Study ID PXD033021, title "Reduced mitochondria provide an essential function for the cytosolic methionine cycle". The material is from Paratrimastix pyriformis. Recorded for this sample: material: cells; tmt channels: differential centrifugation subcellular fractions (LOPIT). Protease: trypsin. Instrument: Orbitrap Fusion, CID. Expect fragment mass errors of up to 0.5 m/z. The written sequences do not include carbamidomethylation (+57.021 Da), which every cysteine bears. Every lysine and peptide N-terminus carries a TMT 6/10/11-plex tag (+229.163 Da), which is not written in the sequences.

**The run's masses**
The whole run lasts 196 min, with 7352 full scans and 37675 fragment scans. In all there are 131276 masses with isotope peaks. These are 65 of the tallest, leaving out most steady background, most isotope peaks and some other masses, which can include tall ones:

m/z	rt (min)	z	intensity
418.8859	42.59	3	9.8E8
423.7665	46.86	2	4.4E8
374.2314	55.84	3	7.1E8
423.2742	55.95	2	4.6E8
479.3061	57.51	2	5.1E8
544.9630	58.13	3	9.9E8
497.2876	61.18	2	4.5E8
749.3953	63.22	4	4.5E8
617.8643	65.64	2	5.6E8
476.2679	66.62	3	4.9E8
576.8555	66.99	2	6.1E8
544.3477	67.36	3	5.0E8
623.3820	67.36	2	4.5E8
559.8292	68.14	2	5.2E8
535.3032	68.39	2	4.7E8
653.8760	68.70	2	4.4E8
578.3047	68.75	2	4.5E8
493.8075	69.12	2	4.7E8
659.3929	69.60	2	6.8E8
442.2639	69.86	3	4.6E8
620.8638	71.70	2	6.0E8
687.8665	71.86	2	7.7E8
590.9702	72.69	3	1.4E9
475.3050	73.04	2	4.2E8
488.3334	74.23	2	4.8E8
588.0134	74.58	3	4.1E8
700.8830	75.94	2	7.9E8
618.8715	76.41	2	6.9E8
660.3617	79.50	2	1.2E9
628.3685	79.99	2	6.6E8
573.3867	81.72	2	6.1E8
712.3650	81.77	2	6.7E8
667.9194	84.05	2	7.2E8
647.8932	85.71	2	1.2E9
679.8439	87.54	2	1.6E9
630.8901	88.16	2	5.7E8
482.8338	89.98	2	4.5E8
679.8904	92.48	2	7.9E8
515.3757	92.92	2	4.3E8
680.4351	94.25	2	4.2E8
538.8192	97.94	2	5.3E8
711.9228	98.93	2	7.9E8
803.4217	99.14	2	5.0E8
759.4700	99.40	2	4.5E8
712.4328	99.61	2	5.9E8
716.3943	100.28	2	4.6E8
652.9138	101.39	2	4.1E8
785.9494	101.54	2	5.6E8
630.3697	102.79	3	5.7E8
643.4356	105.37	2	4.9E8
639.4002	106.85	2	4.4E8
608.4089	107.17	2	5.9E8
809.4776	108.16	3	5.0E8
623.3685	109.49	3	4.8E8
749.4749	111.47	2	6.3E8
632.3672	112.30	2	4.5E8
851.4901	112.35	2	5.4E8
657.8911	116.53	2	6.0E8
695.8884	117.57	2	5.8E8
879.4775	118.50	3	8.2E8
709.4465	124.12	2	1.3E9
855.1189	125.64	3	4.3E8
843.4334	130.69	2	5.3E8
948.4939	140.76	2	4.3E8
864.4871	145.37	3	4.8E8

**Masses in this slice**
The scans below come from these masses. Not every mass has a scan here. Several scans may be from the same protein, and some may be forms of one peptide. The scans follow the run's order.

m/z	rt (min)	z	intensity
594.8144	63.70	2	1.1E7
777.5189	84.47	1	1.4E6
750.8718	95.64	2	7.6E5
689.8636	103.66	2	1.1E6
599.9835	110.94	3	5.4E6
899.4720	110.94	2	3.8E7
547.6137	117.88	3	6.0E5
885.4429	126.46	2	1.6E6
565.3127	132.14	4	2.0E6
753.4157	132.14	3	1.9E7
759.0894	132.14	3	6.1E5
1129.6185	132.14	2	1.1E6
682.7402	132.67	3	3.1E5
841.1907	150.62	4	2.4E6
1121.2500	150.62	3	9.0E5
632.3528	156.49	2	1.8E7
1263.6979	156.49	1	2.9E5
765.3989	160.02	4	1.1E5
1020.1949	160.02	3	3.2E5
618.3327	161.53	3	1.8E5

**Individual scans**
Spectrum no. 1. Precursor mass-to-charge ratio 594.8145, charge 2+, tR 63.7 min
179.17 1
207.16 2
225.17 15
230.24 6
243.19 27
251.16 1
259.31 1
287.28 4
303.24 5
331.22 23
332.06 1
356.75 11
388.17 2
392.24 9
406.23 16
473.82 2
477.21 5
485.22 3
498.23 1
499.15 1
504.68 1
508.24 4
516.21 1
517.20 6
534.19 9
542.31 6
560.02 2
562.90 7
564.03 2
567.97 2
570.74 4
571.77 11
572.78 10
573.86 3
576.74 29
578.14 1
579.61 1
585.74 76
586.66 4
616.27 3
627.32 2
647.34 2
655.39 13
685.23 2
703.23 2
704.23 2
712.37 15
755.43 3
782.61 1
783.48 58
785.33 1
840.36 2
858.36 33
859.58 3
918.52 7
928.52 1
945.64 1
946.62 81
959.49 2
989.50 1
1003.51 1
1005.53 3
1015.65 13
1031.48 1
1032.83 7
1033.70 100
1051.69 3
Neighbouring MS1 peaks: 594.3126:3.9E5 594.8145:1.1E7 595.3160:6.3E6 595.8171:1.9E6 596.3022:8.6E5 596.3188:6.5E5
Suggested sequence: TPGGLGAYSH
Confidence in the match: 99%
Source protein: Alanine transaminase (PAPYR_3344, A0ABQ8UMD4)
Annotation: y2 (243.19); y3 (406.23); y4 (477.21); y5 (534.19); y7 (704.23); y9 (858.36); b1 (331.22); b3 (485.22); b4 (542.31); b5 (655.39); b6 (712.37); b7 (783.48); b8 (946.62); b9 (1033.70); y2-H2O (225.17); y3-H2O (388.17); y9-H2O (840.36); b9-H2O (1015.65); a1 (303.24); a5 (627.32); a7 (755.43); a8 (918.52); a9 (1005.53); precursor-H2O 2+ (585.74)

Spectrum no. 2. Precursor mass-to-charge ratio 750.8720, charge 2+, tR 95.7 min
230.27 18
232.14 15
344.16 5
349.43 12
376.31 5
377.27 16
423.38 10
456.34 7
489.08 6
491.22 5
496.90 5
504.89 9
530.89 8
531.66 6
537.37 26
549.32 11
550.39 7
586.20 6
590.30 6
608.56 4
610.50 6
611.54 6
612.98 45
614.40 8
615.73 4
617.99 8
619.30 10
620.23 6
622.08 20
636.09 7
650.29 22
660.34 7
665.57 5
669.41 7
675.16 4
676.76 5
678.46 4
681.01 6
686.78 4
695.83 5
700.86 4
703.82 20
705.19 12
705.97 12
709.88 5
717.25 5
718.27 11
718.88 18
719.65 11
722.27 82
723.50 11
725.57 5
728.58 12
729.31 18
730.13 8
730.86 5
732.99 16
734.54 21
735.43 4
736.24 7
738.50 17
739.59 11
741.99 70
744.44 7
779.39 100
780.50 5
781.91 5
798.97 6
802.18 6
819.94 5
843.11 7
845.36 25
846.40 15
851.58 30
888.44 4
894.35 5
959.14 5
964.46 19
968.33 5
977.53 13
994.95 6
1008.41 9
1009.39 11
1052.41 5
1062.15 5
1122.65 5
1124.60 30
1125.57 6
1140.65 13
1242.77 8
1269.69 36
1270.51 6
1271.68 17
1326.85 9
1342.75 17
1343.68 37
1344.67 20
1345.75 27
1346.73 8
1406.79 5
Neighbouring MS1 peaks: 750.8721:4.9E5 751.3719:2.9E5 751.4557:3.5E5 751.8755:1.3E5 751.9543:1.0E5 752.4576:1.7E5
Suggested sequence: FCLEPTYEGR
Confidence in the match: 99%
Source protein: Cilia- and flagella-associated protein 61 (PAPYR_197, A0ABQ8UVQ4)
Annotation: y2 (232.14); y6 (722.27); y7 (851.58); y8 (964.46); y9 (1124.60); b1 (377.27); b2 (537.37); b3 (650.29); b4 (779.39); b6 (977.53); b7 (1140.65); b8 (1269.69); b9 (1326.85); y3-NH3 (344.16); b7-H2O (1122.65); a1 (349.43); precursor-H2O 2+ (741.99); b4 isotope (780.50); y9 isotope (1125.57); b8 isotope (1270.51)

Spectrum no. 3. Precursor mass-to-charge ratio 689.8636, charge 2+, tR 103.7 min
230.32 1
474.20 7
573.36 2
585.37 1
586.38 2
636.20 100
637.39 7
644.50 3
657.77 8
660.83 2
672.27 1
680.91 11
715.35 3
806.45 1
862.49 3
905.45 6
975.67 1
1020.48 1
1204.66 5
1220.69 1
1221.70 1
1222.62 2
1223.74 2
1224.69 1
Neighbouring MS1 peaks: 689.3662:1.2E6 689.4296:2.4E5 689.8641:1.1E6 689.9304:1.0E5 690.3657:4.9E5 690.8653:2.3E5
Suggested sequence: EDVAAFLNDR
Confidence in the match: 99%
Source protein: Alanine transaminase (PAPYR_3344, A0ABQ8UMD4)
Annotation: y8 (905.45); b2 (474.20); b3 (573.36); b4 (644.50); b5 (715.35); b6 (862.49); b9 (1204.66); precursor-H2O 2+ (680.91)

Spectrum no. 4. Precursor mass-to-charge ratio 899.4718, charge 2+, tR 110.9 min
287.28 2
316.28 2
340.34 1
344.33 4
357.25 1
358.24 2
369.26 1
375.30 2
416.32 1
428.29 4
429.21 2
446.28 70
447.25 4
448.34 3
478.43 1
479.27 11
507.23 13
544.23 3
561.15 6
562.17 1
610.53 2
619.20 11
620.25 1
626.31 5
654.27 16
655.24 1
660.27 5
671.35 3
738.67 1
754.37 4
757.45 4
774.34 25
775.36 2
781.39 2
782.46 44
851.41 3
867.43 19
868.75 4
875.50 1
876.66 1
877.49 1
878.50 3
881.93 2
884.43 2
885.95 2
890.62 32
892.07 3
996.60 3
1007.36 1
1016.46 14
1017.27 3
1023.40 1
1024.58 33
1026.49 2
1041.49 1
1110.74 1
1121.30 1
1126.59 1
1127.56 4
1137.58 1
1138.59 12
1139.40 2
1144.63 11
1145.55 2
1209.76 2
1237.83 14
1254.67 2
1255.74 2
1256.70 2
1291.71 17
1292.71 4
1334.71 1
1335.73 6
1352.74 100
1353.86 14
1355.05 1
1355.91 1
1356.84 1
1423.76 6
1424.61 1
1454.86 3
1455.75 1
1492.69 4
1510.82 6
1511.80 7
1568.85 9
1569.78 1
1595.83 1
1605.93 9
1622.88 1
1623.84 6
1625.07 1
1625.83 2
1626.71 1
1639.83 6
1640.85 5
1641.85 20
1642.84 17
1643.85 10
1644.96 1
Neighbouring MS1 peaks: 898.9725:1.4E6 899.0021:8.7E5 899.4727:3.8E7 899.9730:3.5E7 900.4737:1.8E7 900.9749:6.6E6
Suggested sequence: GGYFQLENVDASIR
Confidence in the match: 99%
Source protein: Alanine transaminase (PAPYR_3344, A0ABQ8UMD4)
Annotation: y4 (446.28); y6 (660.27); y7 (774.34); y9 (1016.46); y10 (1144.63); y11 (1291.71); y12 (1454.86); y13 (1511.80); b2 (344.33); b3 (507.23); b4 (654.27); b5 (782.46); b7 (1024.58); b8 (1138.59); b9 (1237.83); b10 (1352.74); b11 (1423.76); b12 (1510.82); b13 (1623.84); y4-H2O (428.29); y5-NH3 (544.23); y7-NH3 (757.45); y10-NH3 (1127.56); b6-NH3 (878.50); b10-NH3 (1335.73); b12-H2O (1492.69); b13-H2O (1605.93); a2 (316.28); a3 (479.27); a4 (626.31); a5 (754.37); a6 (867.43); a7 (996.60); precursor-H2O 2+ (890.62); y4 isotope (447.25); b4 isotope (655.24); y7 isotope (775.36); y9 isotope (1017.27); b8 isotope (1139.40); y10 isotope (1145.55); y11 isotope (1292.71); b10 isotope (1353.86); b11 isotope (1424.61); y12 isotope (1455.75)

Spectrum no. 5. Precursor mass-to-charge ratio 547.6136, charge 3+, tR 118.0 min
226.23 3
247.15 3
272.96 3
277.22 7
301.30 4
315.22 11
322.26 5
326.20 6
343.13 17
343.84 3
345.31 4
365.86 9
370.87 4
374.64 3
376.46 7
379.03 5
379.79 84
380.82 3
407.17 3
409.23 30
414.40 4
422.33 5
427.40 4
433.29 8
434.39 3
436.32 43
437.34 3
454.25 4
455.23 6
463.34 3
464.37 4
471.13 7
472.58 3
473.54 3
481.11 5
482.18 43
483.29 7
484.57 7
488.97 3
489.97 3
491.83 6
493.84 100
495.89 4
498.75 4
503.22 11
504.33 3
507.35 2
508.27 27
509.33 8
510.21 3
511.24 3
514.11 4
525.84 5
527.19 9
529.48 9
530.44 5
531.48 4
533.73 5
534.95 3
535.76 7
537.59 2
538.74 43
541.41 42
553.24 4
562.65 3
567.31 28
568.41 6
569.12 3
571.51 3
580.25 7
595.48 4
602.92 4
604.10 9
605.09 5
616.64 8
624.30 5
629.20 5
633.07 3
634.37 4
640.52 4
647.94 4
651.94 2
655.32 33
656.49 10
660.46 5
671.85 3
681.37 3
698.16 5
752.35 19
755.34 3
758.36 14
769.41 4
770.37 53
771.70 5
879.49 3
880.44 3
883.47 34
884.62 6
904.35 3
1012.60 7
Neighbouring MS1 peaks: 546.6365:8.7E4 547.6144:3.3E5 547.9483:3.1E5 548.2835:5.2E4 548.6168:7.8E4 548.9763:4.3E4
Suggested sequence: DHFELDFVSFR
Confidence in the match: 99%
Source protein: Cilia- and flagella-associated protein 61 (PAPYR_197, A0ABQ8UVQ4)
Annotation: y2 (322.26); y3 (409.23); y4 (508.27); y5 (655.32); y6 (770.37); y7 (883.47); b2 (482.18); b3 2+ (315.22); b4 (758.36); b4 2+ (379.79); b5 2+ (436.32); b6 2+ (493.84); b7 2+ (567.31); b8 2+ (616.64); y6-H2O (752.35); a2 (454.25); b2 isotope (483.29); y4 isotope (509.33); y5 isotope (656.49); y7 isotope (884.62)

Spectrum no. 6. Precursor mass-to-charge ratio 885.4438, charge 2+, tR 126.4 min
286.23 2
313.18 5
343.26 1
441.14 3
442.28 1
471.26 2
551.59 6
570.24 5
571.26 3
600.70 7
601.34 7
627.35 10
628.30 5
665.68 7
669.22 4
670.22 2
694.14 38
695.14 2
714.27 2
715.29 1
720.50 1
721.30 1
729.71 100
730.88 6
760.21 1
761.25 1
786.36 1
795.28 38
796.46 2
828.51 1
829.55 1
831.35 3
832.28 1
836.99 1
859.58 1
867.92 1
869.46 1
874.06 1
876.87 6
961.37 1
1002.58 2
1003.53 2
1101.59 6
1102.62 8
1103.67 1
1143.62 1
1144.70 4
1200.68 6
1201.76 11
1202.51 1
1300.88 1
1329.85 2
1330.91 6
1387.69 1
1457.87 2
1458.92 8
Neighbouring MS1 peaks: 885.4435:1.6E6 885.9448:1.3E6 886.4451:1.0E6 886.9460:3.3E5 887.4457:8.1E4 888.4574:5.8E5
Suggested sequence: LQGVSCQVVEGAMY
Confidence in the match: 90%
Source protein: Alanine transaminase (PAPYR_3344, A0ABQ8UMD4)
Annotation: y2 (313.18); y4 (441.14); y5 (570.24); y6 (669.22); b4 (627.35); b7 (1002.58); b8 (1101.59); b9 (1200.68); b10 (1329.85); b4 isotope (628.30); y6 isotope (670.22)

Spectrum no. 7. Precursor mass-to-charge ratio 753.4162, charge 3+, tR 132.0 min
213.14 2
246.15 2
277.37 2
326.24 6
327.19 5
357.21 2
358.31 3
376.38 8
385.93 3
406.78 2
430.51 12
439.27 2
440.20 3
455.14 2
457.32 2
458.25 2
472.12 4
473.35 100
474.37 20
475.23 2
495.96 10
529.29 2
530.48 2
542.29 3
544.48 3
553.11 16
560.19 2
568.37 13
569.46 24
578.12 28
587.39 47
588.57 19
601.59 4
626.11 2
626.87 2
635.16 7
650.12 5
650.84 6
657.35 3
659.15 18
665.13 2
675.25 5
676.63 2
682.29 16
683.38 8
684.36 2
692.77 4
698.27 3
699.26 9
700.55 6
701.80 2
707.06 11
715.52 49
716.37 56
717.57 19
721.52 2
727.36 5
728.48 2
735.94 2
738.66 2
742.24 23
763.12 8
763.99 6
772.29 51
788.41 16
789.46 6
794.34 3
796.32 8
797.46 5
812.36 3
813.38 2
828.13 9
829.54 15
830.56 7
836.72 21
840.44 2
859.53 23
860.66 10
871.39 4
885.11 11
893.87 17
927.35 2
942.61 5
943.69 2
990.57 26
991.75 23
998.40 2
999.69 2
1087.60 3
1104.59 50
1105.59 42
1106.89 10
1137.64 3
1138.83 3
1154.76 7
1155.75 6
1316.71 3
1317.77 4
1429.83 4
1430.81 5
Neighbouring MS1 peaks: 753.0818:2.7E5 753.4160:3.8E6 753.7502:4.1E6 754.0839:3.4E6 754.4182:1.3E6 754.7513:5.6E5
Suggested sequence: QVMSLAMNPDLLENPK
Confidence in the match: 99%
Source protein: Alanine transaminase (PAPYR_3344, A0ABQ8UMD4)
Annotation: y1 (376.38); y2 (473.35); y3 (587.39); y4 (716.37); y5 (829.54); y6 (942.61); y8 (1154.76); y8 2+ (578.12); y10 2+ (700.55); y11 2+ (735.94); b2 (457.32); b5 (788.41); b6 (859.53); b6 2+ (430.51); b7 (990.57); b7 2+ (495.96); b8 (1104.59); b8 2+ (553.11); b10 (1316.71); b10 2+ (659.15); b11 (1429.83); b11 2+ (715.52); b12 2+ (772.29); b13 2+ (836.72); b14 2+ (893.87); y8-NH3 (1137.64); b2-H2O (439.27); b4-H2O (657.35); b8-NH3 (1087.60); y2 isotope (474.37); y3 isotope (588.57); y4 isotope (717.57); b5 isotope (789.46); y5 isotope (830.56); b6 isotope (860.66); y6 isotope (943.69); b8 isotope (1105.59); y8 isotope (1155.75)

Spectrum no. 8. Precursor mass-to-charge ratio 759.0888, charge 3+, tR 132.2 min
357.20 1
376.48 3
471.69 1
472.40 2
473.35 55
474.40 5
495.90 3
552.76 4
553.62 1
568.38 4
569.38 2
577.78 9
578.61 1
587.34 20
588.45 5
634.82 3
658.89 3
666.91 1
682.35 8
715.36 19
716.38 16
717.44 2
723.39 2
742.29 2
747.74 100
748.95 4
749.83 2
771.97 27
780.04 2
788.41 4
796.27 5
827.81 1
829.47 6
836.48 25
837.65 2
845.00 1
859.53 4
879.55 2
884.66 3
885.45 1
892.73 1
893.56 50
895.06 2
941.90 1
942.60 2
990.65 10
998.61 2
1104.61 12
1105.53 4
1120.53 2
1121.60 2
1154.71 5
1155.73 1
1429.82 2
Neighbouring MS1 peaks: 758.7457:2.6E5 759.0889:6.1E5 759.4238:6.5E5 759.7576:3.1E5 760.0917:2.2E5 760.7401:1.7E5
Suggested sequence: QVMSLAM[+15.9949]NPDLLENPK selected as M+1
Confidence in the match: 90%
Source protein: Alanine transaminase (PAPYR_3344, A0ABQ8UMD4)
Annotation: y2 (473.35); y3 (587.34); y4 (716.38); y5 (829.47); y6 (942.60); y8 (1154.71); y8 2+ (577.78); y9 2+ (634.82); b5 (788.41); b6 (859.53); b8 (1120.53); b12 2+ (780.04); y2 isotope (474.40); y4 isotope (717.44); y8 isotope (1155.73)

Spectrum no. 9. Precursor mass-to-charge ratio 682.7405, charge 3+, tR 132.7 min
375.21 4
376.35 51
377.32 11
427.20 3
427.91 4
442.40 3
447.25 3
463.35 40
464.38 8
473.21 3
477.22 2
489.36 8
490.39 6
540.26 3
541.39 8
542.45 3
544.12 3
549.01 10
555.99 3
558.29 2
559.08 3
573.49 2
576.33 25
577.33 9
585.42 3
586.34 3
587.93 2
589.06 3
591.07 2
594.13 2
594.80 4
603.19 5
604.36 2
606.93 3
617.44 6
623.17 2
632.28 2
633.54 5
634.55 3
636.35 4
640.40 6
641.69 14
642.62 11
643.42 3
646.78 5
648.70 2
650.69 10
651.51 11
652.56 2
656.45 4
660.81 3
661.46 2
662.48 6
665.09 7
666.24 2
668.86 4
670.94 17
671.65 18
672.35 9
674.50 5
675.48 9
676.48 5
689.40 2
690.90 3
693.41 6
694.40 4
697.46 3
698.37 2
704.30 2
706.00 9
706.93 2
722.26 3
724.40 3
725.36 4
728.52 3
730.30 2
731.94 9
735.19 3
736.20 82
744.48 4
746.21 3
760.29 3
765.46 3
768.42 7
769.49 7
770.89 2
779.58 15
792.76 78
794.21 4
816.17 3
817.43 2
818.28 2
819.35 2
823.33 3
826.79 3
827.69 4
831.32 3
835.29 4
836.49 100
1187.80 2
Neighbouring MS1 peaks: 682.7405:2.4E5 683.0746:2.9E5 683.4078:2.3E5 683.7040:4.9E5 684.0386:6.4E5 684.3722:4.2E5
Suggested sequence: IVVVGASDCGLAVLSK
Confidence in the match: 98%
Source protein: Cilia- and flagella-associated protein 61 (PAPYR_197, A0ABQ8UVQ4)
Annotation: y1 (376.35); y2 (463.35); y3 (576.33); y4 (675.48); b2 (442.40); b3 (541.39); b5 (697.46); b11 2+ (650.69); b13 2+ (736.20); b14 2+ (792.76); y5-H2O (728.52); y1 isotope (377.32); y2 isotope (464.38); b3 isotope (542.45); y3 isotope (577.33)

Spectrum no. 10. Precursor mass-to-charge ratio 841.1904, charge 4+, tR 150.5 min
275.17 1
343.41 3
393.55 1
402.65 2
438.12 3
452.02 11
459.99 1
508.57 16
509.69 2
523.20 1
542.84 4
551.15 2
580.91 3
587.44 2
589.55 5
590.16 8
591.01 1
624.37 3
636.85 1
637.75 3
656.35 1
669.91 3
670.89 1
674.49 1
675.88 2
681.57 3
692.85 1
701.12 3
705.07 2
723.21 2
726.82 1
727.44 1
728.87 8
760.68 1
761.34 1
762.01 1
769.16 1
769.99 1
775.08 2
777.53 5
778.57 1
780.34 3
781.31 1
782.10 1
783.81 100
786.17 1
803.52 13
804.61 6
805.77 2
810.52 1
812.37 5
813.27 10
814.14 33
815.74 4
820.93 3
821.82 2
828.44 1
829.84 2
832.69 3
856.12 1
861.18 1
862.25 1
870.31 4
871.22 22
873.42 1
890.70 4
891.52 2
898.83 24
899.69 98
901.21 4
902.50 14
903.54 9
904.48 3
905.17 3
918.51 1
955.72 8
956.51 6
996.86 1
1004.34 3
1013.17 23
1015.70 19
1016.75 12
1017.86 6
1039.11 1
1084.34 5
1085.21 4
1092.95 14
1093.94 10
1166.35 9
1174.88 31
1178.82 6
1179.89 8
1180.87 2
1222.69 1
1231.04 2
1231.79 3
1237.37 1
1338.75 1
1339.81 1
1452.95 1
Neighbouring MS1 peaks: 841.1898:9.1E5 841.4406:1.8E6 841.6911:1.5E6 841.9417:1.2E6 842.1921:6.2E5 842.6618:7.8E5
Suggested sequence: LPFSEVIYCNIGNPQQLNQHPITFFR
Confidence in the match: 99%
Source protein: Alanine transaminase (PAPYR_3344, A0ABQ8UMD4)
Annotation: y6 (780.34); y11 2+ (701.12); y13 2+ (813.27); y13 3+ (542.84); y15 2+ (898.83); y16 2+ (955.72); y18 2+ (1092.95); y18 3+ (728.87); y20 3+ (820.93); b1 (343.41); b3 (587.44); b5 (803.52); b6 (902.50); b6 2+ (452.02); b7 (1015.70); b7 2+ (508.57); b8 (1178.82); b8 2+ (590.16); y6 isotope (781.31); b5 isotope (804.61); b6 isotope (903.54); b7 isotope (1016.75)

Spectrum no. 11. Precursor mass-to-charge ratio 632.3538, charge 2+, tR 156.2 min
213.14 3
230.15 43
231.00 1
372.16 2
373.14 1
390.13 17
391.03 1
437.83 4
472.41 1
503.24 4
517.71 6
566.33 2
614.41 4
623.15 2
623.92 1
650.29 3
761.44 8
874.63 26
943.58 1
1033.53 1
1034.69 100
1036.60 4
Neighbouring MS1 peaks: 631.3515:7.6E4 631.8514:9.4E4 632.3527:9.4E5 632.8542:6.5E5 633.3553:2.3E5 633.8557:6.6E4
Suggested sequence: LASLFLCPN
Confidence in the match: 99%
Source protein: Alanine transaminase (PAPYR_3344, A0ABQ8UMD4)
Annotation: y2 (230.15); y3 (390.13); y4 (503.24); y5 (650.29); b4 (614.41); b5 (761.44); b6 (874.63); b7 (1034.69); y2-NH3 (213.14); y3-H2O (372.16); y3 isotope (391.03)

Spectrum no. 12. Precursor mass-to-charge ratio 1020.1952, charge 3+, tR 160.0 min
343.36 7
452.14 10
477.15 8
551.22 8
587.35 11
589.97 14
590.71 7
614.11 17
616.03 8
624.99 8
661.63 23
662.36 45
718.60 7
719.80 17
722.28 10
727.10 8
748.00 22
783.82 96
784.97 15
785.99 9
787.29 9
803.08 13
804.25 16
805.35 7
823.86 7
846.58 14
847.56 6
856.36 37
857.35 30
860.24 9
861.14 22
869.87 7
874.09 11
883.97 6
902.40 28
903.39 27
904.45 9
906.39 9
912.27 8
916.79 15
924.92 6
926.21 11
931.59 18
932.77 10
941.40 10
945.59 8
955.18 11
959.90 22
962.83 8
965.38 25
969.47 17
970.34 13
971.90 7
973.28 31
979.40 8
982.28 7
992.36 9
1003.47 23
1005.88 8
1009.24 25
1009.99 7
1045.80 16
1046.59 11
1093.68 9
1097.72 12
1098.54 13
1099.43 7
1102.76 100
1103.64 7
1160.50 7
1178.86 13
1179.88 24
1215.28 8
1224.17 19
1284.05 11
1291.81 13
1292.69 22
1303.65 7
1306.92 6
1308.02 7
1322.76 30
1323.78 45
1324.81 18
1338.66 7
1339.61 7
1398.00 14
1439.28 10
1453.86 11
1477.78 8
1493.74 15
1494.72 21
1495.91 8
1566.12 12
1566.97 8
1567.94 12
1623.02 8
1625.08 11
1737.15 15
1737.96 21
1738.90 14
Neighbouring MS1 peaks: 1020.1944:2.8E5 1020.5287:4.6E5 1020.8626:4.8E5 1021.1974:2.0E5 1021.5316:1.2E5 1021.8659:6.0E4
Compared with scan 10, the neutral mass is about 303.17 Da lighter. Recurring here: scan 10's b1, b3 and b6. Moved by the same mass, divided by the ion's charge: scan 10's y6 to 477.15 (y4 here), y16 2+ to 804.25 (y14 2+ here), y18 2+ to 941.40 (y16 2+ here).
Suggested sequence: LPFSEVIYCNIGNPQQLNQHPITF
Confidence in the match: 99%
Source protein: Alanine transaminase (PAPYR_3344, A0ABQ8UMD4)
Annotation: y4 (477.15); y5 (614.11); y7 (856.36); y8 (969.47); y9 (1097.72); y11 (1322.76); y13 (1493.74); y14 2+ (804.25); y15 2+ (861.14); y16 2+ (941.40); b1 (343.36); b3 (587.35); b6 (902.40); b9 (1338.66); b16 2+ (1045.80); b20 2+ (1291.81); b8-H2O (1160.50); y8 isotope (970.34); b9 isotope (1339.61)

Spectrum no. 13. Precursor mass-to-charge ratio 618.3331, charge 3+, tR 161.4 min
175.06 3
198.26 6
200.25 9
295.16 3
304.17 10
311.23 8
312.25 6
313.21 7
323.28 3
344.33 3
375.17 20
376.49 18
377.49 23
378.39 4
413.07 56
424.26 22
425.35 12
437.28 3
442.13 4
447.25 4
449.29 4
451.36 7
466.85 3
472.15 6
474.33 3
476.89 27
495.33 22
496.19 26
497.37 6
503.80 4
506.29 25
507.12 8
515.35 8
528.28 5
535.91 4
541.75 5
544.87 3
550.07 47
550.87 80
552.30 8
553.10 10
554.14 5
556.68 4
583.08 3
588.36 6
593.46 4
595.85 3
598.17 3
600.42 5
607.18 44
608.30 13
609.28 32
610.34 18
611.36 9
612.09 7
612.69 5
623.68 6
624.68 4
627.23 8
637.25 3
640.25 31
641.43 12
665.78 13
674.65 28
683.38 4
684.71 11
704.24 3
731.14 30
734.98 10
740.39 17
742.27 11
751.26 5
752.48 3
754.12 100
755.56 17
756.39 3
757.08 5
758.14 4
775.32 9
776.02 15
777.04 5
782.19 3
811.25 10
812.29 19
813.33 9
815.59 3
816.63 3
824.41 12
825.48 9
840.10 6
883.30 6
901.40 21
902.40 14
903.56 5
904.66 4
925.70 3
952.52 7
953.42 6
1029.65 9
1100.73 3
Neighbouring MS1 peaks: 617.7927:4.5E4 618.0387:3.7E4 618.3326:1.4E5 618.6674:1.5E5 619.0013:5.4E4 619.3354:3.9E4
Suggested sequence: ELPALAQFFTMAER
Confidence in the match: 99%
Source protein: Cilia- and flagella-associated protein 61 (PAPYR_197, A0ABQ8UVQ4)
Annotation: y1 (175.06); y2 (304.17); y3 (375.17); y4 (506.29); y5 (607.18); y6 (754.12); y7 (901.40); y7 2+ (451.36); y8 2+ (515.35); y9 2+ (550.87); b2 (472.15); b4 (640.25); b6 (824.41); b7 (952.52); b7 2+ (476.89); b8 2+ (550.07); b10 2+ (674.65); b11 2+ (740.39); b12 2+ (775.32); y4 isotope (507.12); y5 isotope (608.30); b4 isotope (641.43); y7 isotope (902.40)

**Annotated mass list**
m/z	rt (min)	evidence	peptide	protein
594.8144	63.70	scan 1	TPGGLGAYSH	Alanine transaminase (A0ABQ8UMD4)
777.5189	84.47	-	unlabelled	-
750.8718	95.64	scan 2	FCLEPTYEGR	Cilia- and flagella-associated protein 61 (A0ABQ8UVQ4)
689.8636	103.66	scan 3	EDVAAFLNDR	Alanine transaminase (A0ABQ8UMD4)
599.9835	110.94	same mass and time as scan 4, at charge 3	GGYFQLENVDASIR	Alanine transaminase (A0ABQ8UMD4)
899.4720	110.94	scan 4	GGYFQLENVDASIR	Alanine transaminase (A0ABQ8UMD4)
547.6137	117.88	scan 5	DHFELDFVSFR	Cilia- and flagella-associated protein 61 (A0ABQ8UVQ4)
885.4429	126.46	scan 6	LQGVSCQVVEGAMY	Alanine transaminase (A0ABQ8UMD4)
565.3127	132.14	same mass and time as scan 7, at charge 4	QVMSLAMNPDLLENPK	Alanine transaminase (A0ABQ8UMD4)
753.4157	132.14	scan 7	QVMSLAMNPDLLENPK	Alanine transaminase (A0ABQ8UMD4)
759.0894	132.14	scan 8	QVMSLAM[+15.9949]NPDLLENPK selected as M+1	Alanine transaminase (A0ABQ8UMD4)
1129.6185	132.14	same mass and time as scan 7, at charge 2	QVMSLAMNPDLLENPK	Alanine transaminase (A0ABQ8UMD4)
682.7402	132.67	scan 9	IVVVGASDCGLAVLSK	Cilia- and flagella-associated protein 61 (A0ABQ8UVQ4)
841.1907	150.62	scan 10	LPFSEVIYCNIGNPQQLNQHPITFFR	Alanine transaminase (A0ABQ8UMD4)
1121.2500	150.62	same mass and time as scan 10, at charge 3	LPFSEVIYCNIGNPQQLNQHPITFFR	Alanine transaminase (A0ABQ8UMD4)
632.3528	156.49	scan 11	LASLFLCPN	Alanine transaminase (A0ABQ8UMD4)
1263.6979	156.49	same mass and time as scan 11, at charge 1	LASLFLCPN	Alanine transaminase (A0ABQ8UMD4)
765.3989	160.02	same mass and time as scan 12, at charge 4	LPFSEVIYCNIGNPQQLNQHPITF	Alanine transaminase (A0ABQ8UMD4)
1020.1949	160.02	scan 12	LPFSEVIYCNIGNPQQLNQHPITF	Alanine transaminase (A0ABQ8UMD4)
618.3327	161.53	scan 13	ELPALAQFFTMAER	Cilia- and flagella-associated protein 61 (A0ABQ8UVQ4)

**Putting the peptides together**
- Scans 1, 3, 4, 6, 7, 8, 10, 11 and 12: 8 peptides of Alanine transaminase (PAPYR_3344, A0ABQ8UMD4). These scans cover residues 44-85, 105-114, 123-132, 308-321, 327-335 and 383-396 of its 479 residues.
- Scans 2, 5, 9 and 13: 4 peptides of Cilia- and flagella-associated protein 61 (PAPYR_197, A0ABQ8UVQ4). These scans cover residues 152-165, 267-276, 522-532 and 683-698 of its 1141 residues.